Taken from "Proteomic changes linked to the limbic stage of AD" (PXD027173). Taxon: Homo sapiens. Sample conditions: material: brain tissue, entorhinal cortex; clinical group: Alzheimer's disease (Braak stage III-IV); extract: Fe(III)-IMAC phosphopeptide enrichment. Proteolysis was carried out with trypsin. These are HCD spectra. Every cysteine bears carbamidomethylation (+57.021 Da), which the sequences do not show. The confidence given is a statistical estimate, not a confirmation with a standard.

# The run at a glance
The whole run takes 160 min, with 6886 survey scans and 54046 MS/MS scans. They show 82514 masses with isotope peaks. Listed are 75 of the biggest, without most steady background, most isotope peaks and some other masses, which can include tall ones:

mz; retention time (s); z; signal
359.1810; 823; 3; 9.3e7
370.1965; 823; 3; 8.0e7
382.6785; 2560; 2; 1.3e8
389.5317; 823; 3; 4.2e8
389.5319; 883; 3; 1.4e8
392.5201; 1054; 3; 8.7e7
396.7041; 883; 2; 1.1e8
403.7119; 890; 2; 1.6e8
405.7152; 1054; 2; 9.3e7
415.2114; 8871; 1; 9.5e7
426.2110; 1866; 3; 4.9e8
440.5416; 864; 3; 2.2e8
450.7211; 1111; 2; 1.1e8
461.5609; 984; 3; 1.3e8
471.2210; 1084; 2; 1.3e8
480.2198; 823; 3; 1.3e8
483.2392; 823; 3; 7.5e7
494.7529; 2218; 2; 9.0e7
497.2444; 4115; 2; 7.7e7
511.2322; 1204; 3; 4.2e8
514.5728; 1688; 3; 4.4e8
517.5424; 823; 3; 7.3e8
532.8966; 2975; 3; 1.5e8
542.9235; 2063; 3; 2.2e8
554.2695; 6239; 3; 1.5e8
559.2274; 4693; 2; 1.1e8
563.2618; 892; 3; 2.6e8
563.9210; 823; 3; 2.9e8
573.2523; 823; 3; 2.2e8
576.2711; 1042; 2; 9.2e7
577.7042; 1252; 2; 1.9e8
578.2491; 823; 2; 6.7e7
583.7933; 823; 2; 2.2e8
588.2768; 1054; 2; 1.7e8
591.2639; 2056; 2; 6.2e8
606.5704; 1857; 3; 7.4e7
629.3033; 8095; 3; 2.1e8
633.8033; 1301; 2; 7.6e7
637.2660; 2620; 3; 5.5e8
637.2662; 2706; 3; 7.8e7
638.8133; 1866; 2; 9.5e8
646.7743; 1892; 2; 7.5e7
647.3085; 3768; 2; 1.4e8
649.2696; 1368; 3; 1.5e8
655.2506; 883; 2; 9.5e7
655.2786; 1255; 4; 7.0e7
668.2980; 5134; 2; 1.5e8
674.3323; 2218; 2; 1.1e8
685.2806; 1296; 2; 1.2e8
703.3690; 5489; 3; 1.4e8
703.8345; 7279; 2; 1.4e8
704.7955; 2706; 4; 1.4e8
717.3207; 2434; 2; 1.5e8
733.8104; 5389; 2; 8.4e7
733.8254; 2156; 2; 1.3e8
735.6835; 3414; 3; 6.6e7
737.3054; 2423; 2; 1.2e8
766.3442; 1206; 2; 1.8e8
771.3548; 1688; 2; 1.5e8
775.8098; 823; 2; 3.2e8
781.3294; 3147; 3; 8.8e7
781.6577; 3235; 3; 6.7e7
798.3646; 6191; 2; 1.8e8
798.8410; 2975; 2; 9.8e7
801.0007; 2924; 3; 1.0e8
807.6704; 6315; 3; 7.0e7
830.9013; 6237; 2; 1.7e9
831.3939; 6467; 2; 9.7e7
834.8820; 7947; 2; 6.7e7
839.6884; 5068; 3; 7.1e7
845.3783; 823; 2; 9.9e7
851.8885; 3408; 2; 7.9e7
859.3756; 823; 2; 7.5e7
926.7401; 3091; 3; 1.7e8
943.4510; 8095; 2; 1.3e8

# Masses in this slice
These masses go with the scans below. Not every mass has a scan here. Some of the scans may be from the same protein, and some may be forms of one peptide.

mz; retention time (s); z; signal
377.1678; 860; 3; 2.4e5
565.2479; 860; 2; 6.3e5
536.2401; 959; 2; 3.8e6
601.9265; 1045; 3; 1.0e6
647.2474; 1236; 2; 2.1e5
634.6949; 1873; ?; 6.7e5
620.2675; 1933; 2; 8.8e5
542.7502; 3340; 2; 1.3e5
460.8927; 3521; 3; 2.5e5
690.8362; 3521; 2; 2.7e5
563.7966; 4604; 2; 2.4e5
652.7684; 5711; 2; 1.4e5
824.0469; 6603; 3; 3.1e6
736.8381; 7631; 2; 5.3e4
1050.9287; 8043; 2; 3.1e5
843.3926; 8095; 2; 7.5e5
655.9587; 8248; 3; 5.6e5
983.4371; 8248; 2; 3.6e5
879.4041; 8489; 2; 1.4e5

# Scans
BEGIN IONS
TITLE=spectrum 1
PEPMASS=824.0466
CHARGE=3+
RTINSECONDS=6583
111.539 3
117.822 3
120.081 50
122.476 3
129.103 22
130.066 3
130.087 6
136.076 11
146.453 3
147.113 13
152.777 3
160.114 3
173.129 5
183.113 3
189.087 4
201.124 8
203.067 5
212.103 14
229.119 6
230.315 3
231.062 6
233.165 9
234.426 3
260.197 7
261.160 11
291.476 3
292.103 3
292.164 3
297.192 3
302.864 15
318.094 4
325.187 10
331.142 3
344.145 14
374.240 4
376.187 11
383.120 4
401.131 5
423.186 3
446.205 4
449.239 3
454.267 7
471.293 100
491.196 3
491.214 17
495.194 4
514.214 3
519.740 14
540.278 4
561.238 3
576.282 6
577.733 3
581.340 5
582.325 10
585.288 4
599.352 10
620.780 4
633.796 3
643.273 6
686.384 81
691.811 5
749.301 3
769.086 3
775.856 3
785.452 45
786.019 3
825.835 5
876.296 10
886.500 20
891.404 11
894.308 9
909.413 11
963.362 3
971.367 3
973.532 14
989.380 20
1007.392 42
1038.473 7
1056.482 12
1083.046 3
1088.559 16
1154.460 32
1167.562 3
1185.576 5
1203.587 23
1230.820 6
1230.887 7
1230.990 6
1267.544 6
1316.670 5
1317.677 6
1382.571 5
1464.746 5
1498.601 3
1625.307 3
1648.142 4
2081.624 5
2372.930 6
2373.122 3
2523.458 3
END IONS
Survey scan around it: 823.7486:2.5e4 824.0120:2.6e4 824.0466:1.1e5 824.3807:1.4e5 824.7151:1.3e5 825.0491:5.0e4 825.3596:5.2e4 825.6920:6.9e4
Top hit: KYS(ph)SCSTIFLDDSTVSQPNLK (possible, 45%); KYSS(ph)CSTIFLDDSTVSQPNLK (possible, 40%); KYSSCS(ph)TIFLDDSTVSQPNLK (unlikely, 15%)
Ion assignments (top candidate): imm. F (120.081) | y1-H2O (129.103) | y1-NH3 (130.087) | imm. Y (136.076) | y1 (147.113) | internal-TV-CO (173.129) | internal-TV-H2O (183.113) | internal-ST (189.087) | internal-TV (201.124) | internal-DS (203.067) | internal-PN (212.103) | internal-LD (229.119) | internal-DD (231.062) | internal-IF-CO (233.165) | y2 (260.197) | internal-IF (261.160) | b2 (292.164) | internal-DDS (318.094) | internal-PNL (325.187) | internal-LDD (344.145) | y3 (374.240) | internal-FLD (376.187) | internal-STIF (449.239) | y4-NH3 (454.267) | y4 (471.293) | internal-FLDD (491.214) | b8-H2O²⁺ (495.194) | b9²⁺ (577.733) | y5-NH3 (582.325) | b10-H3PO4²⁺ (585.288) | y5 (599.352) | y6 (686.384) | b12²⁺ (749.301) | y7 (785.452) | b7-H2O (876.296) | y8 (886.500) | b7 (894.308) | b8-H3PO4 (909.413) | y9 (973.532) | b8-H2O (989.380) | b8 (1007.392) | b9-H3PO4 (1056.482) | y10 (1088.559) | b9 (1154.460) | y11-H2O (1185.576) | y11 (1203.587) | b10 (1267.544) | y12 (1316.670) | y12 M+1 (1317.677) | b11 (1382.571)

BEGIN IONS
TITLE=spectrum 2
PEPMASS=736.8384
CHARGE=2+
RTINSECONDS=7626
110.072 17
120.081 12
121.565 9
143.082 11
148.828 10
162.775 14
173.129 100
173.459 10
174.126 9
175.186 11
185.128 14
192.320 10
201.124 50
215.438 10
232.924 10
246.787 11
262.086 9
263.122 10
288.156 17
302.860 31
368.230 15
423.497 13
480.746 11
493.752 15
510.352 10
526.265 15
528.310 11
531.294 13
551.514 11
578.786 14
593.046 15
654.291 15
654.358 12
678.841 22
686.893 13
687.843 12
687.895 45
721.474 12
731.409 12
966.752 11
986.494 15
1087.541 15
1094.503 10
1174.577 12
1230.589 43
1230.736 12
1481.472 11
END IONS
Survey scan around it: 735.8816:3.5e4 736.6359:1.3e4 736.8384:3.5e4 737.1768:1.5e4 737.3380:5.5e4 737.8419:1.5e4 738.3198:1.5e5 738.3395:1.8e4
Top hit: SLSTS(ph)GESLYHVL (probable, 85%); anything else (unlikely, 15%)
Ion assignments: imm. H (110.072) | a2 (173.129) | b2 (201.124) | b3 (288.156) | y3 (368.230) | y9-H3PO4²⁺ (493.752) | y4 (531.294) | y6 (731.409) | y9-H3PO4 (986.494) | y10-H3PO4 (1087.541) | y11-H3PO4 (1174.577)

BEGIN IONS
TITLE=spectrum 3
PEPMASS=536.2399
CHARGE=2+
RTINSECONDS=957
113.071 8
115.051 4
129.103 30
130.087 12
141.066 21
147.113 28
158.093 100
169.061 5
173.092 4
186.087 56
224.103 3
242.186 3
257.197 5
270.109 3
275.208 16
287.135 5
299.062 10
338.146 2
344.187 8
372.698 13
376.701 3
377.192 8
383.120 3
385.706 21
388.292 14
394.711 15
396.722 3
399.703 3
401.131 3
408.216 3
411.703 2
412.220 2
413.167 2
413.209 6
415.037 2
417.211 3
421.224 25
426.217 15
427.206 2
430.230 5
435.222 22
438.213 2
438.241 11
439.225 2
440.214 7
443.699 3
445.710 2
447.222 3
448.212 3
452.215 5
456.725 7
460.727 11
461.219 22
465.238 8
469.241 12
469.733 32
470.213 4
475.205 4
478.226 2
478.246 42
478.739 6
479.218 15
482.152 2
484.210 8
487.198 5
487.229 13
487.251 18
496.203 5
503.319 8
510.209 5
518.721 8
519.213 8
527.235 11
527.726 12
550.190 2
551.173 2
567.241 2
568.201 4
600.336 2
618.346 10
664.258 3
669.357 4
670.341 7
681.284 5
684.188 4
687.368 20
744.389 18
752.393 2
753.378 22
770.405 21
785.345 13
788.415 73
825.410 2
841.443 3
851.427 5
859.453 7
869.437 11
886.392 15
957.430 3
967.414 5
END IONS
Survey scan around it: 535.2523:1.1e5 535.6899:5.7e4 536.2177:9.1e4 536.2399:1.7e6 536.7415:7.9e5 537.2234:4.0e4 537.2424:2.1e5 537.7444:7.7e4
Top hit: NATS(ph)DDIKK (confident, 99%)
Ion assignments: y1-H2O (129.103) | y1-NH3 (130.087) | y1 (147.113) | a2 (158.093) | b2-NH3 (169.061) | internal-AT (173.092) | b2 (186.087) | internal-IK (242.186) | y2-H2O (257.197) | b3-NH3 (270.109) | y2 (275.208) | b3 (287.135) | y6-H3PO4²⁺ (344.187) | y3 (388.292) | y7-H3PO4²⁺ (394.711) | y8-H3PO4²⁺ (430.230) | y7²⁺ (443.699) | y8-H2O²⁺ (470.213) | y8²⁺ (479.218) | parent-H3PO4²⁺ (487.251) | y4 (503.319) | parent-H2O²⁺ (527.235) | parent-NH3²⁺ (527.726) | y5-H2O (600.336) | y5 (618.346) | b6 (684.188) | y6-H3PO4 (687.368) | y6 (785.345) | y7-H3PO4 (788.415) | y8-H3PO4 (859.453) | y7 (886.392) | y8 (957.430)

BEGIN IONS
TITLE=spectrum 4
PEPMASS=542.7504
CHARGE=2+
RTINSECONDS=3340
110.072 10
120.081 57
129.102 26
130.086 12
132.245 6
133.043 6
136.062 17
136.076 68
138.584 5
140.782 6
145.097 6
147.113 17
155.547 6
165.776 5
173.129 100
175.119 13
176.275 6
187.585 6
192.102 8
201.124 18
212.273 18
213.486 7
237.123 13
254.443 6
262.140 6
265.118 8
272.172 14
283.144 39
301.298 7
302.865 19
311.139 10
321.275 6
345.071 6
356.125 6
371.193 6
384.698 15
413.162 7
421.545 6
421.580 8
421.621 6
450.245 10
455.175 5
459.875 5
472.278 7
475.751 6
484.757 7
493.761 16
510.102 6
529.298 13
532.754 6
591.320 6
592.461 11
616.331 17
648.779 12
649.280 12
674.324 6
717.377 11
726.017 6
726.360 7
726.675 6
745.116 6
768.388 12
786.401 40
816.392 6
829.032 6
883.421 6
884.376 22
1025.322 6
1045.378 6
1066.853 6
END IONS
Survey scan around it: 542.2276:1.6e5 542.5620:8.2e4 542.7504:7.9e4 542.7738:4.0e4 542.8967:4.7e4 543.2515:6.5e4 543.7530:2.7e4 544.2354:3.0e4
Top hit: SIS(ph)TSGPLDK (confident, 98%)
Ion assignments: y1-H2O (129.102) | y1-NH3 (130.086) | y1 (147.113) | a2 (173.129) | b2 (201.124) | y2 (262.140) | b4-H3PO4 (371.193) | y9-H3PO4²⁺ (450.245) | y4 (472.278) | parent-H3PO4²⁺ (493.761) | y5 (529.298) | y6 (616.331) | y7 (717.377) | y8-H3PO4 (786.401) | y8 (884.376)

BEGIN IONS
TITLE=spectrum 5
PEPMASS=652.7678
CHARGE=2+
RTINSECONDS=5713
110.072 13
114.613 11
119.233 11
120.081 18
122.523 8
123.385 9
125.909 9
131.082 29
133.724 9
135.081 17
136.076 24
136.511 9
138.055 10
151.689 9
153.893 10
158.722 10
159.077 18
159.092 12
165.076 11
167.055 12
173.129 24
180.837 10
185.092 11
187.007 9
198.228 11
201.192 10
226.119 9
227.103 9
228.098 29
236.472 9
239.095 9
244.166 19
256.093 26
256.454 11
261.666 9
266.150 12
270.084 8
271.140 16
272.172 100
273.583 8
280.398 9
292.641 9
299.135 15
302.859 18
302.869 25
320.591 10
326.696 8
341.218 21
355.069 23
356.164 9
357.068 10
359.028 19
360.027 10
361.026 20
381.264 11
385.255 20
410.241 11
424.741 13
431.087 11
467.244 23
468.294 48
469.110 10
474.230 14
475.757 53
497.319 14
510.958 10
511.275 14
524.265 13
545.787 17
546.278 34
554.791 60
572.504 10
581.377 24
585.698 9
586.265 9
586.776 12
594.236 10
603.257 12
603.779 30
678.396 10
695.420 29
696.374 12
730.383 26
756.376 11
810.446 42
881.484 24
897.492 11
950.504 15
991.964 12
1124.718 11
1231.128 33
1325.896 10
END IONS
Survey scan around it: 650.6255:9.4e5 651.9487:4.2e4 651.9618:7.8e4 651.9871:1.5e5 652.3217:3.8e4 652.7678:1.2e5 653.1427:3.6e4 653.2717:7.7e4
Top hit: SAS(ph)ADNLT(ph)LPR (probable, 90%); S(ph)ASADNLT(ph)LPR (unlikely, 5%)
Ion assignments (top candidate): a2 (131.082) | b2 (159.077) | b3-H3PO4 (228.098) | y2 (272.172) | b4-H3PO4 (299.135) | y3 (385.255) | y4-H3PO4 (468.294) | y5-H3PO4 (581.377) | parent-H3PO4²⁺ (603.779) | y6-H3PO4 (695.420) | y7-H3PO4 (810.446) | y8-H3PO4 (881.484)

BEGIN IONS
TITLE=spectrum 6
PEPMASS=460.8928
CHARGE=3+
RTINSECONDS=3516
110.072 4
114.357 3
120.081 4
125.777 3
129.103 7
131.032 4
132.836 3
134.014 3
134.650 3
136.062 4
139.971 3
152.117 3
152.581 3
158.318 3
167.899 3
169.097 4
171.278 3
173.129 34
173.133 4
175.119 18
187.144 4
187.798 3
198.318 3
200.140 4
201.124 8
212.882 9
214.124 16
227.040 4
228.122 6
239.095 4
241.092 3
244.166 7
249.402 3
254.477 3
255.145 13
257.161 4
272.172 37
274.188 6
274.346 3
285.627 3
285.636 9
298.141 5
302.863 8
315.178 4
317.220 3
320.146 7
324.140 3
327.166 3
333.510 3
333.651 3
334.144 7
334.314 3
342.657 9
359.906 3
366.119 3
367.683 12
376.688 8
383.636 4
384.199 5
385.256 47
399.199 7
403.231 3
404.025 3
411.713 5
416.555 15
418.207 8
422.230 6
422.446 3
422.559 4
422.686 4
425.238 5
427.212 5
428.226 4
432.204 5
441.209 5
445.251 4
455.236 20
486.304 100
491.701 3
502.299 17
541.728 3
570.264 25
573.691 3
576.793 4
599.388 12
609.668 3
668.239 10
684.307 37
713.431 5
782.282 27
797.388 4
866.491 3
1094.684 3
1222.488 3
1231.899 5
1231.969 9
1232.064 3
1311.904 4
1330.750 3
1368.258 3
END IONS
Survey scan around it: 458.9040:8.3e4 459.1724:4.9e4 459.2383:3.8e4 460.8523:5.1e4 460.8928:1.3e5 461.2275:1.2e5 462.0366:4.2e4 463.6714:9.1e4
Top hit: RSAS(ph)ADNLTLPR (probable, 95%)
Ion assignments: y1 (175.119) | b5-H3PO4²⁺ (228.122) | y2-NH3 (255.145) | y2 (272.172) | b6-H3PO4²⁺ (285.636) | b3 (315.178) | b7-H3PO4²⁺ (342.657) | b4-H3PO4 (384.199) | y3 (385.256) | b8-H3PO4²⁺ (399.199) | b5-H3PO4 (455.236) | y4 (486.304) | b6-H3PO4 (570.264) | y5 (599.388) | b6 (668.239) | b7-H3PO4 (684.307) | y6 (713.431) | b7 (782.282) | b8-H3PO4 (797.388)

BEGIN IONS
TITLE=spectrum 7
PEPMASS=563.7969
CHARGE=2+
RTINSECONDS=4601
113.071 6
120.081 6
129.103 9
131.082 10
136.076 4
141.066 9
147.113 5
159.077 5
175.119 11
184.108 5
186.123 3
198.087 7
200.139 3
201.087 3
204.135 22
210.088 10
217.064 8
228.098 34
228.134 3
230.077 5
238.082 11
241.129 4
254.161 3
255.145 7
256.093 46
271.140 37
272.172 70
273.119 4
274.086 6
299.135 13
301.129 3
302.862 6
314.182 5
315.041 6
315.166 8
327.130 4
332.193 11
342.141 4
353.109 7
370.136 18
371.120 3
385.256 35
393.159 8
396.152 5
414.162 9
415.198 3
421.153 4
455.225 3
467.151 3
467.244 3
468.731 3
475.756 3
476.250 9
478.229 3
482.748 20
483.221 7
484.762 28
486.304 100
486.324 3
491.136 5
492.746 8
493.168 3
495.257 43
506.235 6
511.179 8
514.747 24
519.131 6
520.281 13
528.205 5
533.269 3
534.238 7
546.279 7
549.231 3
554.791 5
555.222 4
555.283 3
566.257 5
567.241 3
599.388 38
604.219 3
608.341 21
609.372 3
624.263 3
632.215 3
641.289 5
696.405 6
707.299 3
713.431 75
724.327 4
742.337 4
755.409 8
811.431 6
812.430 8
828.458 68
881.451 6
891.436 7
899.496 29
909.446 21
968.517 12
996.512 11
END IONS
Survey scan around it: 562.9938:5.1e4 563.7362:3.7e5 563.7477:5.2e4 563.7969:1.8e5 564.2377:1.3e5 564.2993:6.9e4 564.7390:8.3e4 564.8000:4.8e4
Against scan 5, this peptide measures about 177.94 Da lighter. The peaks in common include that scan's b2, y2 and y3.
Top hit: SAS(-h2o)ADNLTLPR (probable, 90%)
Ion assignments: a2 (131.082) | b2-H2O (141.066) | b2 (159.077) | y1 (175.119) | internal-NL-CO (200.139) | b3-H2O (210.088) | b3 (228.098) | internal-NL (228.134) | internal-DN (230.077) | internal-S(-h2o)AD-H2O (238.082) | y2-H2O (254.161) | y2-NH3 (255.145) | internal-S(-h2o)AD (256.093) | a4 (271.140) | y2 (272.172) | b4 (299.135) | internal-AS(-h2o)AD (327.130) | internal-S(-h2o)ADN (370.136) | y3 (385.256) | b5-H2O (396.152) | b5 (414.162) | y9-H2O²⁺ (475.756) | y9-NH3²⁺ (476.250) | y9²⁺ (484.762) | y4 (486.304) | b6-NH3 (511.179) | y10²⁺ (520.281) | b6 (528.205) | parent-H2O²⁺ (554.791) | parent-NH3²⁺ (555.283) | y5 (599.388) | b7-NH3 (624.263) | b7 (641.289) | y6-NH3 (696.405) | y6 (713.431) | b8-H2O (724.327) | b8 (742.337) | y7-NH3 (811.431) | y7 (828.458) | y8 (899.496) | y9 (968.517)

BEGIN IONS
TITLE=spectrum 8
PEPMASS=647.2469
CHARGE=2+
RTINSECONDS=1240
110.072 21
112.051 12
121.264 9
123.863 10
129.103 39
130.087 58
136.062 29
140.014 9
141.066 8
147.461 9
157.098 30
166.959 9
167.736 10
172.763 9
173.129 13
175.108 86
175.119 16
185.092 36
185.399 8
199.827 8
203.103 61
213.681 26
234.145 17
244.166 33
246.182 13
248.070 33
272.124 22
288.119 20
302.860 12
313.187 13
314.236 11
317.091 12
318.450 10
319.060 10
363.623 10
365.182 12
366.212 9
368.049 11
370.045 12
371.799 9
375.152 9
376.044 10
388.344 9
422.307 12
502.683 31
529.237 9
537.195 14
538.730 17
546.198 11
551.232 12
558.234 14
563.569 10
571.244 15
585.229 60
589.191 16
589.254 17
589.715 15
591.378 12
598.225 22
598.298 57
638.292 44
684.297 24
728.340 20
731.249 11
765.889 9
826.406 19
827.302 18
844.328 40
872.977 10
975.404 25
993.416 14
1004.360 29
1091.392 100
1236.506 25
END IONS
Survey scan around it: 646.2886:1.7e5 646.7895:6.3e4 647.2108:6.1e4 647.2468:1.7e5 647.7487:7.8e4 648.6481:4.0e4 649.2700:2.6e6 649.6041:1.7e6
Top hit: TTSCCVSSS(ph)PK (probable, 95%)
Ion assignments: y1-H2O (129.103) | y1-NH3 (130.087) | a2 (175.108) | b2-H2O (185.092) | b2 (203.103) | y2 (244.166) | internal-SC (248.070) | b3-H2O (272.124) | y3-H3PO4 (313.187) | y8²⁺ (502.683) | y9-H2O²⁺ (537.195) | y9²⁺ (546.198) | y5 (585.229) | y6 (684.297) | y7-NH3 (827.302) | y7 (844.328) | y9-H3PO4 (993.416) | y8 (1004.360) | y9 (1091.392)

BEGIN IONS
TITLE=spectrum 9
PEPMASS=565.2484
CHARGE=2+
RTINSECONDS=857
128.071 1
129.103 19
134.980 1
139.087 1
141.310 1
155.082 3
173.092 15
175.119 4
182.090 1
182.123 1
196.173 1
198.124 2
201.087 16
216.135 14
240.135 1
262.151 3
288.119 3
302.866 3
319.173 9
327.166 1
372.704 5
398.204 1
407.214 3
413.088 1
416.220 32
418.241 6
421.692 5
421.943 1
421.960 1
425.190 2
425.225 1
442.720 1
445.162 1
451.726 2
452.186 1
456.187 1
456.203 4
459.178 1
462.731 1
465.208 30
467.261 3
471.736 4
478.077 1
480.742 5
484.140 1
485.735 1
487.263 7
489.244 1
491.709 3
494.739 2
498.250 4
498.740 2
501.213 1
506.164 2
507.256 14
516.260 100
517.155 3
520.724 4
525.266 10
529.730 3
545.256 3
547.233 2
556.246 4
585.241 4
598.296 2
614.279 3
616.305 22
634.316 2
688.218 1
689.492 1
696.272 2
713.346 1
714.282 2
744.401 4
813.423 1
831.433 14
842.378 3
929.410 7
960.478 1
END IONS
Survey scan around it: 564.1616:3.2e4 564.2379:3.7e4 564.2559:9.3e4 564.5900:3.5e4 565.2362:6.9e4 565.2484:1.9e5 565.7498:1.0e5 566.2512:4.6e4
Top hit: AESKES(ph)VGSR (confident, 99%)
Ion assignments: a2 (173.092) | y1 (175.119) | internal-SK-H2O (198.124) | b2 (201.087) | internal-SK (216.135) | y2 (262.151) | b3 (288.119) | y3 (319.173) | y7-H3PO4²⁺ (372.704) | b4-H2O (398.204) | y4 (418.241) | y7²⁺ (421.692) | y8-H2O²⁺ (456.203) | y8²⁺ (465.208) | y9-H3PO4²⁺ (480.742) | y5-H3PO4 (487.263) | parent-H3PO4²⁺ (516.260) | y9-H2O²⁺ (520.724) | y9²⁺ (529.730) | b5 (545.256) | parent-H2O²⁺ (556.246) | y5 (585.241) | b6-H3PO4 (614.279) | y6-H3PO4 (616.305) | y6-H2O (696.272) | b7-H3PO4 (713.346) | y6 (714.282) | y7-H3PO4 (744.401) | y8-H3PO4 (831.433) | y7 (842.378) | y8 (929.410) | y9-H3PO4 (960.478)

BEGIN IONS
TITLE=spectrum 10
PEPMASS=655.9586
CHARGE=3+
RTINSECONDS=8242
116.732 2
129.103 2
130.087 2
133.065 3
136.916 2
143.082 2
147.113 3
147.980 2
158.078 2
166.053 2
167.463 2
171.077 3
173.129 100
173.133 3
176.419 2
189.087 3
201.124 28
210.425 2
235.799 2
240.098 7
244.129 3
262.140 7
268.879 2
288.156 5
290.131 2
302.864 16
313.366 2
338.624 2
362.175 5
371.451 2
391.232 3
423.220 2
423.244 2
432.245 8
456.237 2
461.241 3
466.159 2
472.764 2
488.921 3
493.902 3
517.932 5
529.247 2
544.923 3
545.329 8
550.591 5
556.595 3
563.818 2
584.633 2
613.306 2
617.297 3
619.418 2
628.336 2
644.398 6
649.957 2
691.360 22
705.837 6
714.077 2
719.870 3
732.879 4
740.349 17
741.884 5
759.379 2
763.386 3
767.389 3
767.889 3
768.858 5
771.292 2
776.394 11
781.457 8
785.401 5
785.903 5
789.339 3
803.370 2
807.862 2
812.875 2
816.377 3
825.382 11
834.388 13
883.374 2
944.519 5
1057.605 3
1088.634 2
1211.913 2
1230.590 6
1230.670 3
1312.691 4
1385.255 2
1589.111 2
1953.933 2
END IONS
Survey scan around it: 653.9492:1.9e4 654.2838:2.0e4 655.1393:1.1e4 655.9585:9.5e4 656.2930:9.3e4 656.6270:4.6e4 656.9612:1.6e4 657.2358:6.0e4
Top hit: SLSTS(ph)GES(ph)LYHVLGLDK (confident, 99%)
Ion assignments: y1-H2O (129.103) | y1-NH3 (130.087) | y1 (147.113) | internal-ST-H2O (171.077) | a2 (173.129) | internal-ST (189.087) | b2 (201.124) | y2-H2O (244.129) | y2 (262.140) | b3 (288.156) | y7²⁺ (391.232) | y4 (432.245) | y8²⁺ (472.764) | y5 (545.329) | y10-H3PO4²⁺ (563.818) | y11-H3PO4²⁺ (628.336) | y6 (644.398) | parent-H2O³⁺ (649.957) | y12²⁺ (705.837) | y13-H3PO4²⁺ (740.349) | y7 (781.457) | y13²⁺ (789.339) | y15-H3PO4²⁺ (834.388) | y15²⁺ (883.374) | y8 (944.519) | y9 (1057.605) | y12-H3PO4 (1312.691)

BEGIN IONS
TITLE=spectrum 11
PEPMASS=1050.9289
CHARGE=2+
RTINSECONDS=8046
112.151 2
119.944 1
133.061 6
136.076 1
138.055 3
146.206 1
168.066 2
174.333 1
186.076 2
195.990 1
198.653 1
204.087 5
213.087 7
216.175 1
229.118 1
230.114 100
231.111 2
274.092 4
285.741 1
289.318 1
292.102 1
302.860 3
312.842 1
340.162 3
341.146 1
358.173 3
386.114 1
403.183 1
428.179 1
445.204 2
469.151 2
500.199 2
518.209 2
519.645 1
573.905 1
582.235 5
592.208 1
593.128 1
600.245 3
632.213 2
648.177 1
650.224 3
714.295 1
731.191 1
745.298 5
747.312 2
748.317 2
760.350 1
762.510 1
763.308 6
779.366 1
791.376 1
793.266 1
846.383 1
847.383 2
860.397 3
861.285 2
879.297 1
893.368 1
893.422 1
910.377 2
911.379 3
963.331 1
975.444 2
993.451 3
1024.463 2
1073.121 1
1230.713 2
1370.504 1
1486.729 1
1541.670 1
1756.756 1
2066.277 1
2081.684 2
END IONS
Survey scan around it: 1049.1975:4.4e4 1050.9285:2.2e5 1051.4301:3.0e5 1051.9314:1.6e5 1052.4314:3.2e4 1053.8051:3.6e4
Top hit: YSSCS(ph)TIFLDDSTVSQPN (possible, 50%); YSS(ph)CSTIFLDDSTVSQPN (unlikely, 15%); YSSCST(ph)IFLDDSTVSQPN (unlikely, 10%); YS(ph)SCSTIFLDDSTVSQPN (unlikely, 10%); anything else (unlikely, 15%)
Ion assignments (top candidate): y1 (133.061) | imm. Y (136.076) | y2-NH3 (213.087) | internal-LD (229.118) | y2 (230.114) | y3-H2O (340.162) | y3-NH3 (341.146) | y3 (358.173) | internal-DSTV (403.183) | y4-NH3 (428.179) | y4 (445.204) | y8 (847.383) | b7-H2O (861.285) | b7 (879.297)

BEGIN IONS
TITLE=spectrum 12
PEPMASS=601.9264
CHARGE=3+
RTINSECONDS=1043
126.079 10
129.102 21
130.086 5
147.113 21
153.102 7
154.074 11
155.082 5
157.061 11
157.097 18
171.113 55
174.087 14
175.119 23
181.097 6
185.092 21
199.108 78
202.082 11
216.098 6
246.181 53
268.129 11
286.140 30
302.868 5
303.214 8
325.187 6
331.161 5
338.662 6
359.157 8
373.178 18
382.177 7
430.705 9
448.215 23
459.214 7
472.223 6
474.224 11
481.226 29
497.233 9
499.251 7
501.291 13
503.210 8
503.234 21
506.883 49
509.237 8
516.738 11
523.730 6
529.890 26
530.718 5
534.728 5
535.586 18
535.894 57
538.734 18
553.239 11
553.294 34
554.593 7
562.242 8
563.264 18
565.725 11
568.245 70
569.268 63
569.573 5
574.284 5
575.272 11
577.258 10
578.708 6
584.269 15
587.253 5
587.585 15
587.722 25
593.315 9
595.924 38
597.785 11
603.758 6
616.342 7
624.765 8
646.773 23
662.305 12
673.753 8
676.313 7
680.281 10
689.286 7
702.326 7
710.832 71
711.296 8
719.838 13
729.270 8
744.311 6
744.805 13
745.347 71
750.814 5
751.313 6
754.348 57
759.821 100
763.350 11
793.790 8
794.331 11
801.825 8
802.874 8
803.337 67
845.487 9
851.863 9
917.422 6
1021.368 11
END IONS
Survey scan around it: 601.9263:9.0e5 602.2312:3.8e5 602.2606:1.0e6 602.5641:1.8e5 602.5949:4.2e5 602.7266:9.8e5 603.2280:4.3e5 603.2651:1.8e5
Top hit: TPSPESHRS(ph)PAEGSER (possible, 60%); TPSPES(ph)HRSPAEGSER (possible, 40%)
Ion assignments (top candidate): internal-PS-CO (157.097) | a2 (171.113) | y1 (175.119) | b2-H2O (181.097) | internal-PS (185.092) | b2 (199.108) | y4-NH3²⁺ (216.098) | b3-H2O (268.129) | b3 (286.140) | y7²⁺ (373.178) | y4 (448.215) | b9-H3PO4²⁺ (481.226) | y13³⁺ (506.883) | y9²⁺ (534.728) | y14³⁺ (535.894) | y15³⁺ (568.245) | parent-H3PO4³⁺ (569.268) | y5 (577.258) | parent-H2O³⁺ (595.924) | y11-H3PO4²⁺ (597.785) | y11²⁺ (646.773) | y12-H3PO4²⁺ (662.305) | y13-H3PO4²⁺ (710.832) | y12²⁺ (711.296) | y7 (745.347) | b14²⁺ (750.814) | y13-NH3²⁺ (751.313) | y14-H3PO4²⁺ (754.348) | y13²⁺ (759.821) | y14-H2O²⁺ (794.331) | y15-H3PO4²⁺ (802.874) | y14²⁺ (803.337) | y15²⁺ (851.863)

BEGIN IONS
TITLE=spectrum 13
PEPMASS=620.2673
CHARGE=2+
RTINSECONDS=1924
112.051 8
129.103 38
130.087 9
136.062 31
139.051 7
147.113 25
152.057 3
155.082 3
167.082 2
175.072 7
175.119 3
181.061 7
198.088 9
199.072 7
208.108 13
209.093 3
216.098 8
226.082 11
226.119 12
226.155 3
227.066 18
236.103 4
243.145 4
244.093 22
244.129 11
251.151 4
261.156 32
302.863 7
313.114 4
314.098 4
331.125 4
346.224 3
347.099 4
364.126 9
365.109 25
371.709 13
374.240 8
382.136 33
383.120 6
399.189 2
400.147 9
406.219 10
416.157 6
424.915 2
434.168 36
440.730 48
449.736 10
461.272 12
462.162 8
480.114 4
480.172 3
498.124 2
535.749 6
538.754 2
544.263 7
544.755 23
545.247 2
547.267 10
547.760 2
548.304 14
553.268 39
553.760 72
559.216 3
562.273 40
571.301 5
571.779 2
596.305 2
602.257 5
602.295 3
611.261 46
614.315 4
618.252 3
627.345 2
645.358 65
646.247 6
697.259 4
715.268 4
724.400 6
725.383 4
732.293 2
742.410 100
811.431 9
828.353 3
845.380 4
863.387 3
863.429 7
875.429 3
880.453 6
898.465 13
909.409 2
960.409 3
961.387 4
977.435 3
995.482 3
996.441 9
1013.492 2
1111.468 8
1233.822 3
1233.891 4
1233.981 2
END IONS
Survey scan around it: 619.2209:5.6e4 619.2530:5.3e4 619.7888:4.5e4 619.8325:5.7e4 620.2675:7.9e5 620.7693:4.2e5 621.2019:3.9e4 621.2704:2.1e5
Top hit: QSDS(ph)DLIPER (confident, 98%)
Ion assignments: y1 (175.119) | b2-H2O (198.088) | b2-NH3 (199.072) | b2 (216.098) | b3-H2O (313.114) | b3-NH3 (314.098) | b3 (331.125) | y6²⁺ (371.709) | b4-H3PO4 (400.147) | y7-H3PO4²⁺ (406.219) | b4-H2O (480.114) | b4 (498.124) | parent-H2O²⁺ (611.261) | y6-H2O (724.400) | y6-NH3 (725.383) | y6 (742.410) | y7-H3PO4 (811.431) | y7 (909.409) | y9-H3PO4 (1013.492) | y9 (1111.468)

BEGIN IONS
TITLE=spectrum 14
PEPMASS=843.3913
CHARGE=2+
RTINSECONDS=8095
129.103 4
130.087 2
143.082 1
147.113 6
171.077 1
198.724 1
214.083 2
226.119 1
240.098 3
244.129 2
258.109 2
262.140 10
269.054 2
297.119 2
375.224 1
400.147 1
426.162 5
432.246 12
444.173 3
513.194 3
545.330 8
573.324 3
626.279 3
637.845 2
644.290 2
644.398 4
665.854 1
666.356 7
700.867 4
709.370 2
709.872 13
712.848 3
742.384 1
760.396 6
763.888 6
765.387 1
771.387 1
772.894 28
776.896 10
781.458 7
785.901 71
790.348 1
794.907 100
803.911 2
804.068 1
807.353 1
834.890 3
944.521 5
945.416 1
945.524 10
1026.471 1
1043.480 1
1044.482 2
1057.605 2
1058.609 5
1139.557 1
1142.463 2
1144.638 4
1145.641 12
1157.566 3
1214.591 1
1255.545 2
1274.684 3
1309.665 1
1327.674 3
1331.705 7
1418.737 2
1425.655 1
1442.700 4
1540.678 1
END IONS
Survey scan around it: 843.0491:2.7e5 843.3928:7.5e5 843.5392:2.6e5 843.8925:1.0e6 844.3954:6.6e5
Against scan 10, this peptide measures about 280.09 Da lighter. Shared peaks include that scan's y1, y2, y4, y5, y6, y7, y8 and y9.
Top hit: S(ph)TSGESLYHVLGLDK (likely, 65%); ST(ph)SGESLYHVLGLDK (unlikely, 35%)
Ion assignments (top candidate): y1-H2O (129.103) | y1-NH3 (130.087) | y1 (147.113) | b2-H3PO4 (171.077) | y2-H2O (244.129) | b3-H3PO4 (258.109) | y2 (262.140) | b2 (269.054) | y3 (375.224) | y4 (432.246) | b5-H3PO4 (444.173) | y5 (545.330) | b7-H3PO4 (644.290) | y6 (644.398) | y12²⁺ (665.854) | y13²⁺ (709.370) | y7 (781.458) | b8-H3PO4 (807.353) | y8 (944.521) | b10-H3PO4 (1043.480) | y9 (1057.605) | y10 (1144.638)

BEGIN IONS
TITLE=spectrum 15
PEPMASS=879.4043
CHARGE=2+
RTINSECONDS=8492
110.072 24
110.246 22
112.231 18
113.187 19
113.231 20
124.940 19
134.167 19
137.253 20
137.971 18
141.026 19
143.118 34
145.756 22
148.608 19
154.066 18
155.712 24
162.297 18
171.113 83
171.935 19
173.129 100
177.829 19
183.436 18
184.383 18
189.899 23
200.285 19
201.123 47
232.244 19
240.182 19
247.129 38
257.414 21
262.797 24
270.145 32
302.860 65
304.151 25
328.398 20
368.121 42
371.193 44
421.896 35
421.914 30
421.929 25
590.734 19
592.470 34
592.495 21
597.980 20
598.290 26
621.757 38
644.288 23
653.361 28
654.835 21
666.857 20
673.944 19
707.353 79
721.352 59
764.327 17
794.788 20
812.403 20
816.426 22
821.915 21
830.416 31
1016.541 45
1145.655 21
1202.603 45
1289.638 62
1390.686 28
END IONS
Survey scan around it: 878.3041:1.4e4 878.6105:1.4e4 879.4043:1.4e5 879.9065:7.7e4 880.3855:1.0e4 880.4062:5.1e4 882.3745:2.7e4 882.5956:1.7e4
Compared with scan 2, this peptide measures about 285.13 Da heavier. The peaks in common include scan 2's b2. Moved by the same mass: scan 2's y3 to 653.361 (y6 here), y4 to 816.426 (y7 here), y6 to 1016.541 (y9 here).
Top hit: SLS(ph)TSGESLYHVLGLD (probable, 95%); S(ph)LSTSGESLYHVLGLD (unlikely, 5%)
Ion assignments (top candidate): imm. H (110.072) | internal-LG-CO (143.118) | internal-LG (171.113) | a2 (173.129) | b2 (201.123) | y2 (247.129) | b3-H3PO4 (270.145) | y3 (304.151) | b3 (368.121) | b4-H3PO4 (371.193) | b11²⁺ (621.757) | b7-H3PO4 (644.288) | y6 (653.361) | b14-H3PO4²⁺ (707.353) | y7 (816.426) | parent-H3PO4²⁺ (830.416) | y9 (1016.541) | y11 (1202.603) | y12 (1289.638) | y13 (1390.686)

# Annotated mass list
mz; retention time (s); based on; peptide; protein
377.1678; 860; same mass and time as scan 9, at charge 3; AESKES(ph)VGSR; MAP1S
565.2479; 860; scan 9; AESKES(ph)VGSR; MAP1S
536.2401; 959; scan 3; NATS(ph)DDIKK; DNAJC5
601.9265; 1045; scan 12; TPSPESHRS(ph)PAEGSER (site uncertain); MAP1S
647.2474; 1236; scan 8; TTSCCVSSS(ph)PK; CCNY
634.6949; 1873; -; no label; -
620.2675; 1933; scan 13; QSDS(ph)DLIPER; TBC1D14
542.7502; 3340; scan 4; SIS(ph)TSGPLDK; DENND4A
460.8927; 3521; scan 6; RSAS(ph)ADNLTLPR; CCNY
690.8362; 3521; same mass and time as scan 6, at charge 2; RSAS(ph)ADNLTLPR; CCNY
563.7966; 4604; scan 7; SAS(-h2o)ADNLTLPR; CCNY
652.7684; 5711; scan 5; SAS(ph)ADNLT(ph)LPR (site uncertain); CCNY
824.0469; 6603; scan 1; KYS(ph)SCSTIFLDDSTVSQPNLK (site uncertain); CCNY
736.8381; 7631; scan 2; SLSTS(ph)GESLYHVL; DNAJC5
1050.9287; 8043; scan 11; YSSCS(ph)TIFLDDSTVSQPN (site uncertain); CCNY (or a close relative)
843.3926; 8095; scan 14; S(ph)TSGESLYHVLGLDK (site uncertain); DNAJC5
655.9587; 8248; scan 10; SLSTS(ph)GES(ph)LYHVLGLDK; DNAJC5
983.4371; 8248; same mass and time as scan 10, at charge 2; SLSTS(ph)GES(ph)LYHVLGLDK; DNAJC5
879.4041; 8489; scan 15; SLS(ph)TSGESLYHVLGLD (site uncertain); DNAJC5

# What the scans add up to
- Scans 1, 5, 6, 7, 8 and 11: 5 peptides of Cyclin-Y (CCNY, Q8ND76). These scans cover residues 4-14, 97-117 and 323-334 of its 341 residues. 1 of the peptides could also come from a close relative.
- Scans 2, 3, 10, 14 and 15: 5 peptides of DnaJ homolog subfamily C member 5 (DNAJC5, Q9H3Z4). These scans cover residues 8-33 of its 198 residues.
- Scans 9 and 12: 2 peptides of Microtubule-associated protein 1S (MAP1S, Q66K74). These scans cover residues 470-479 and 638-653 of its 1059 residues.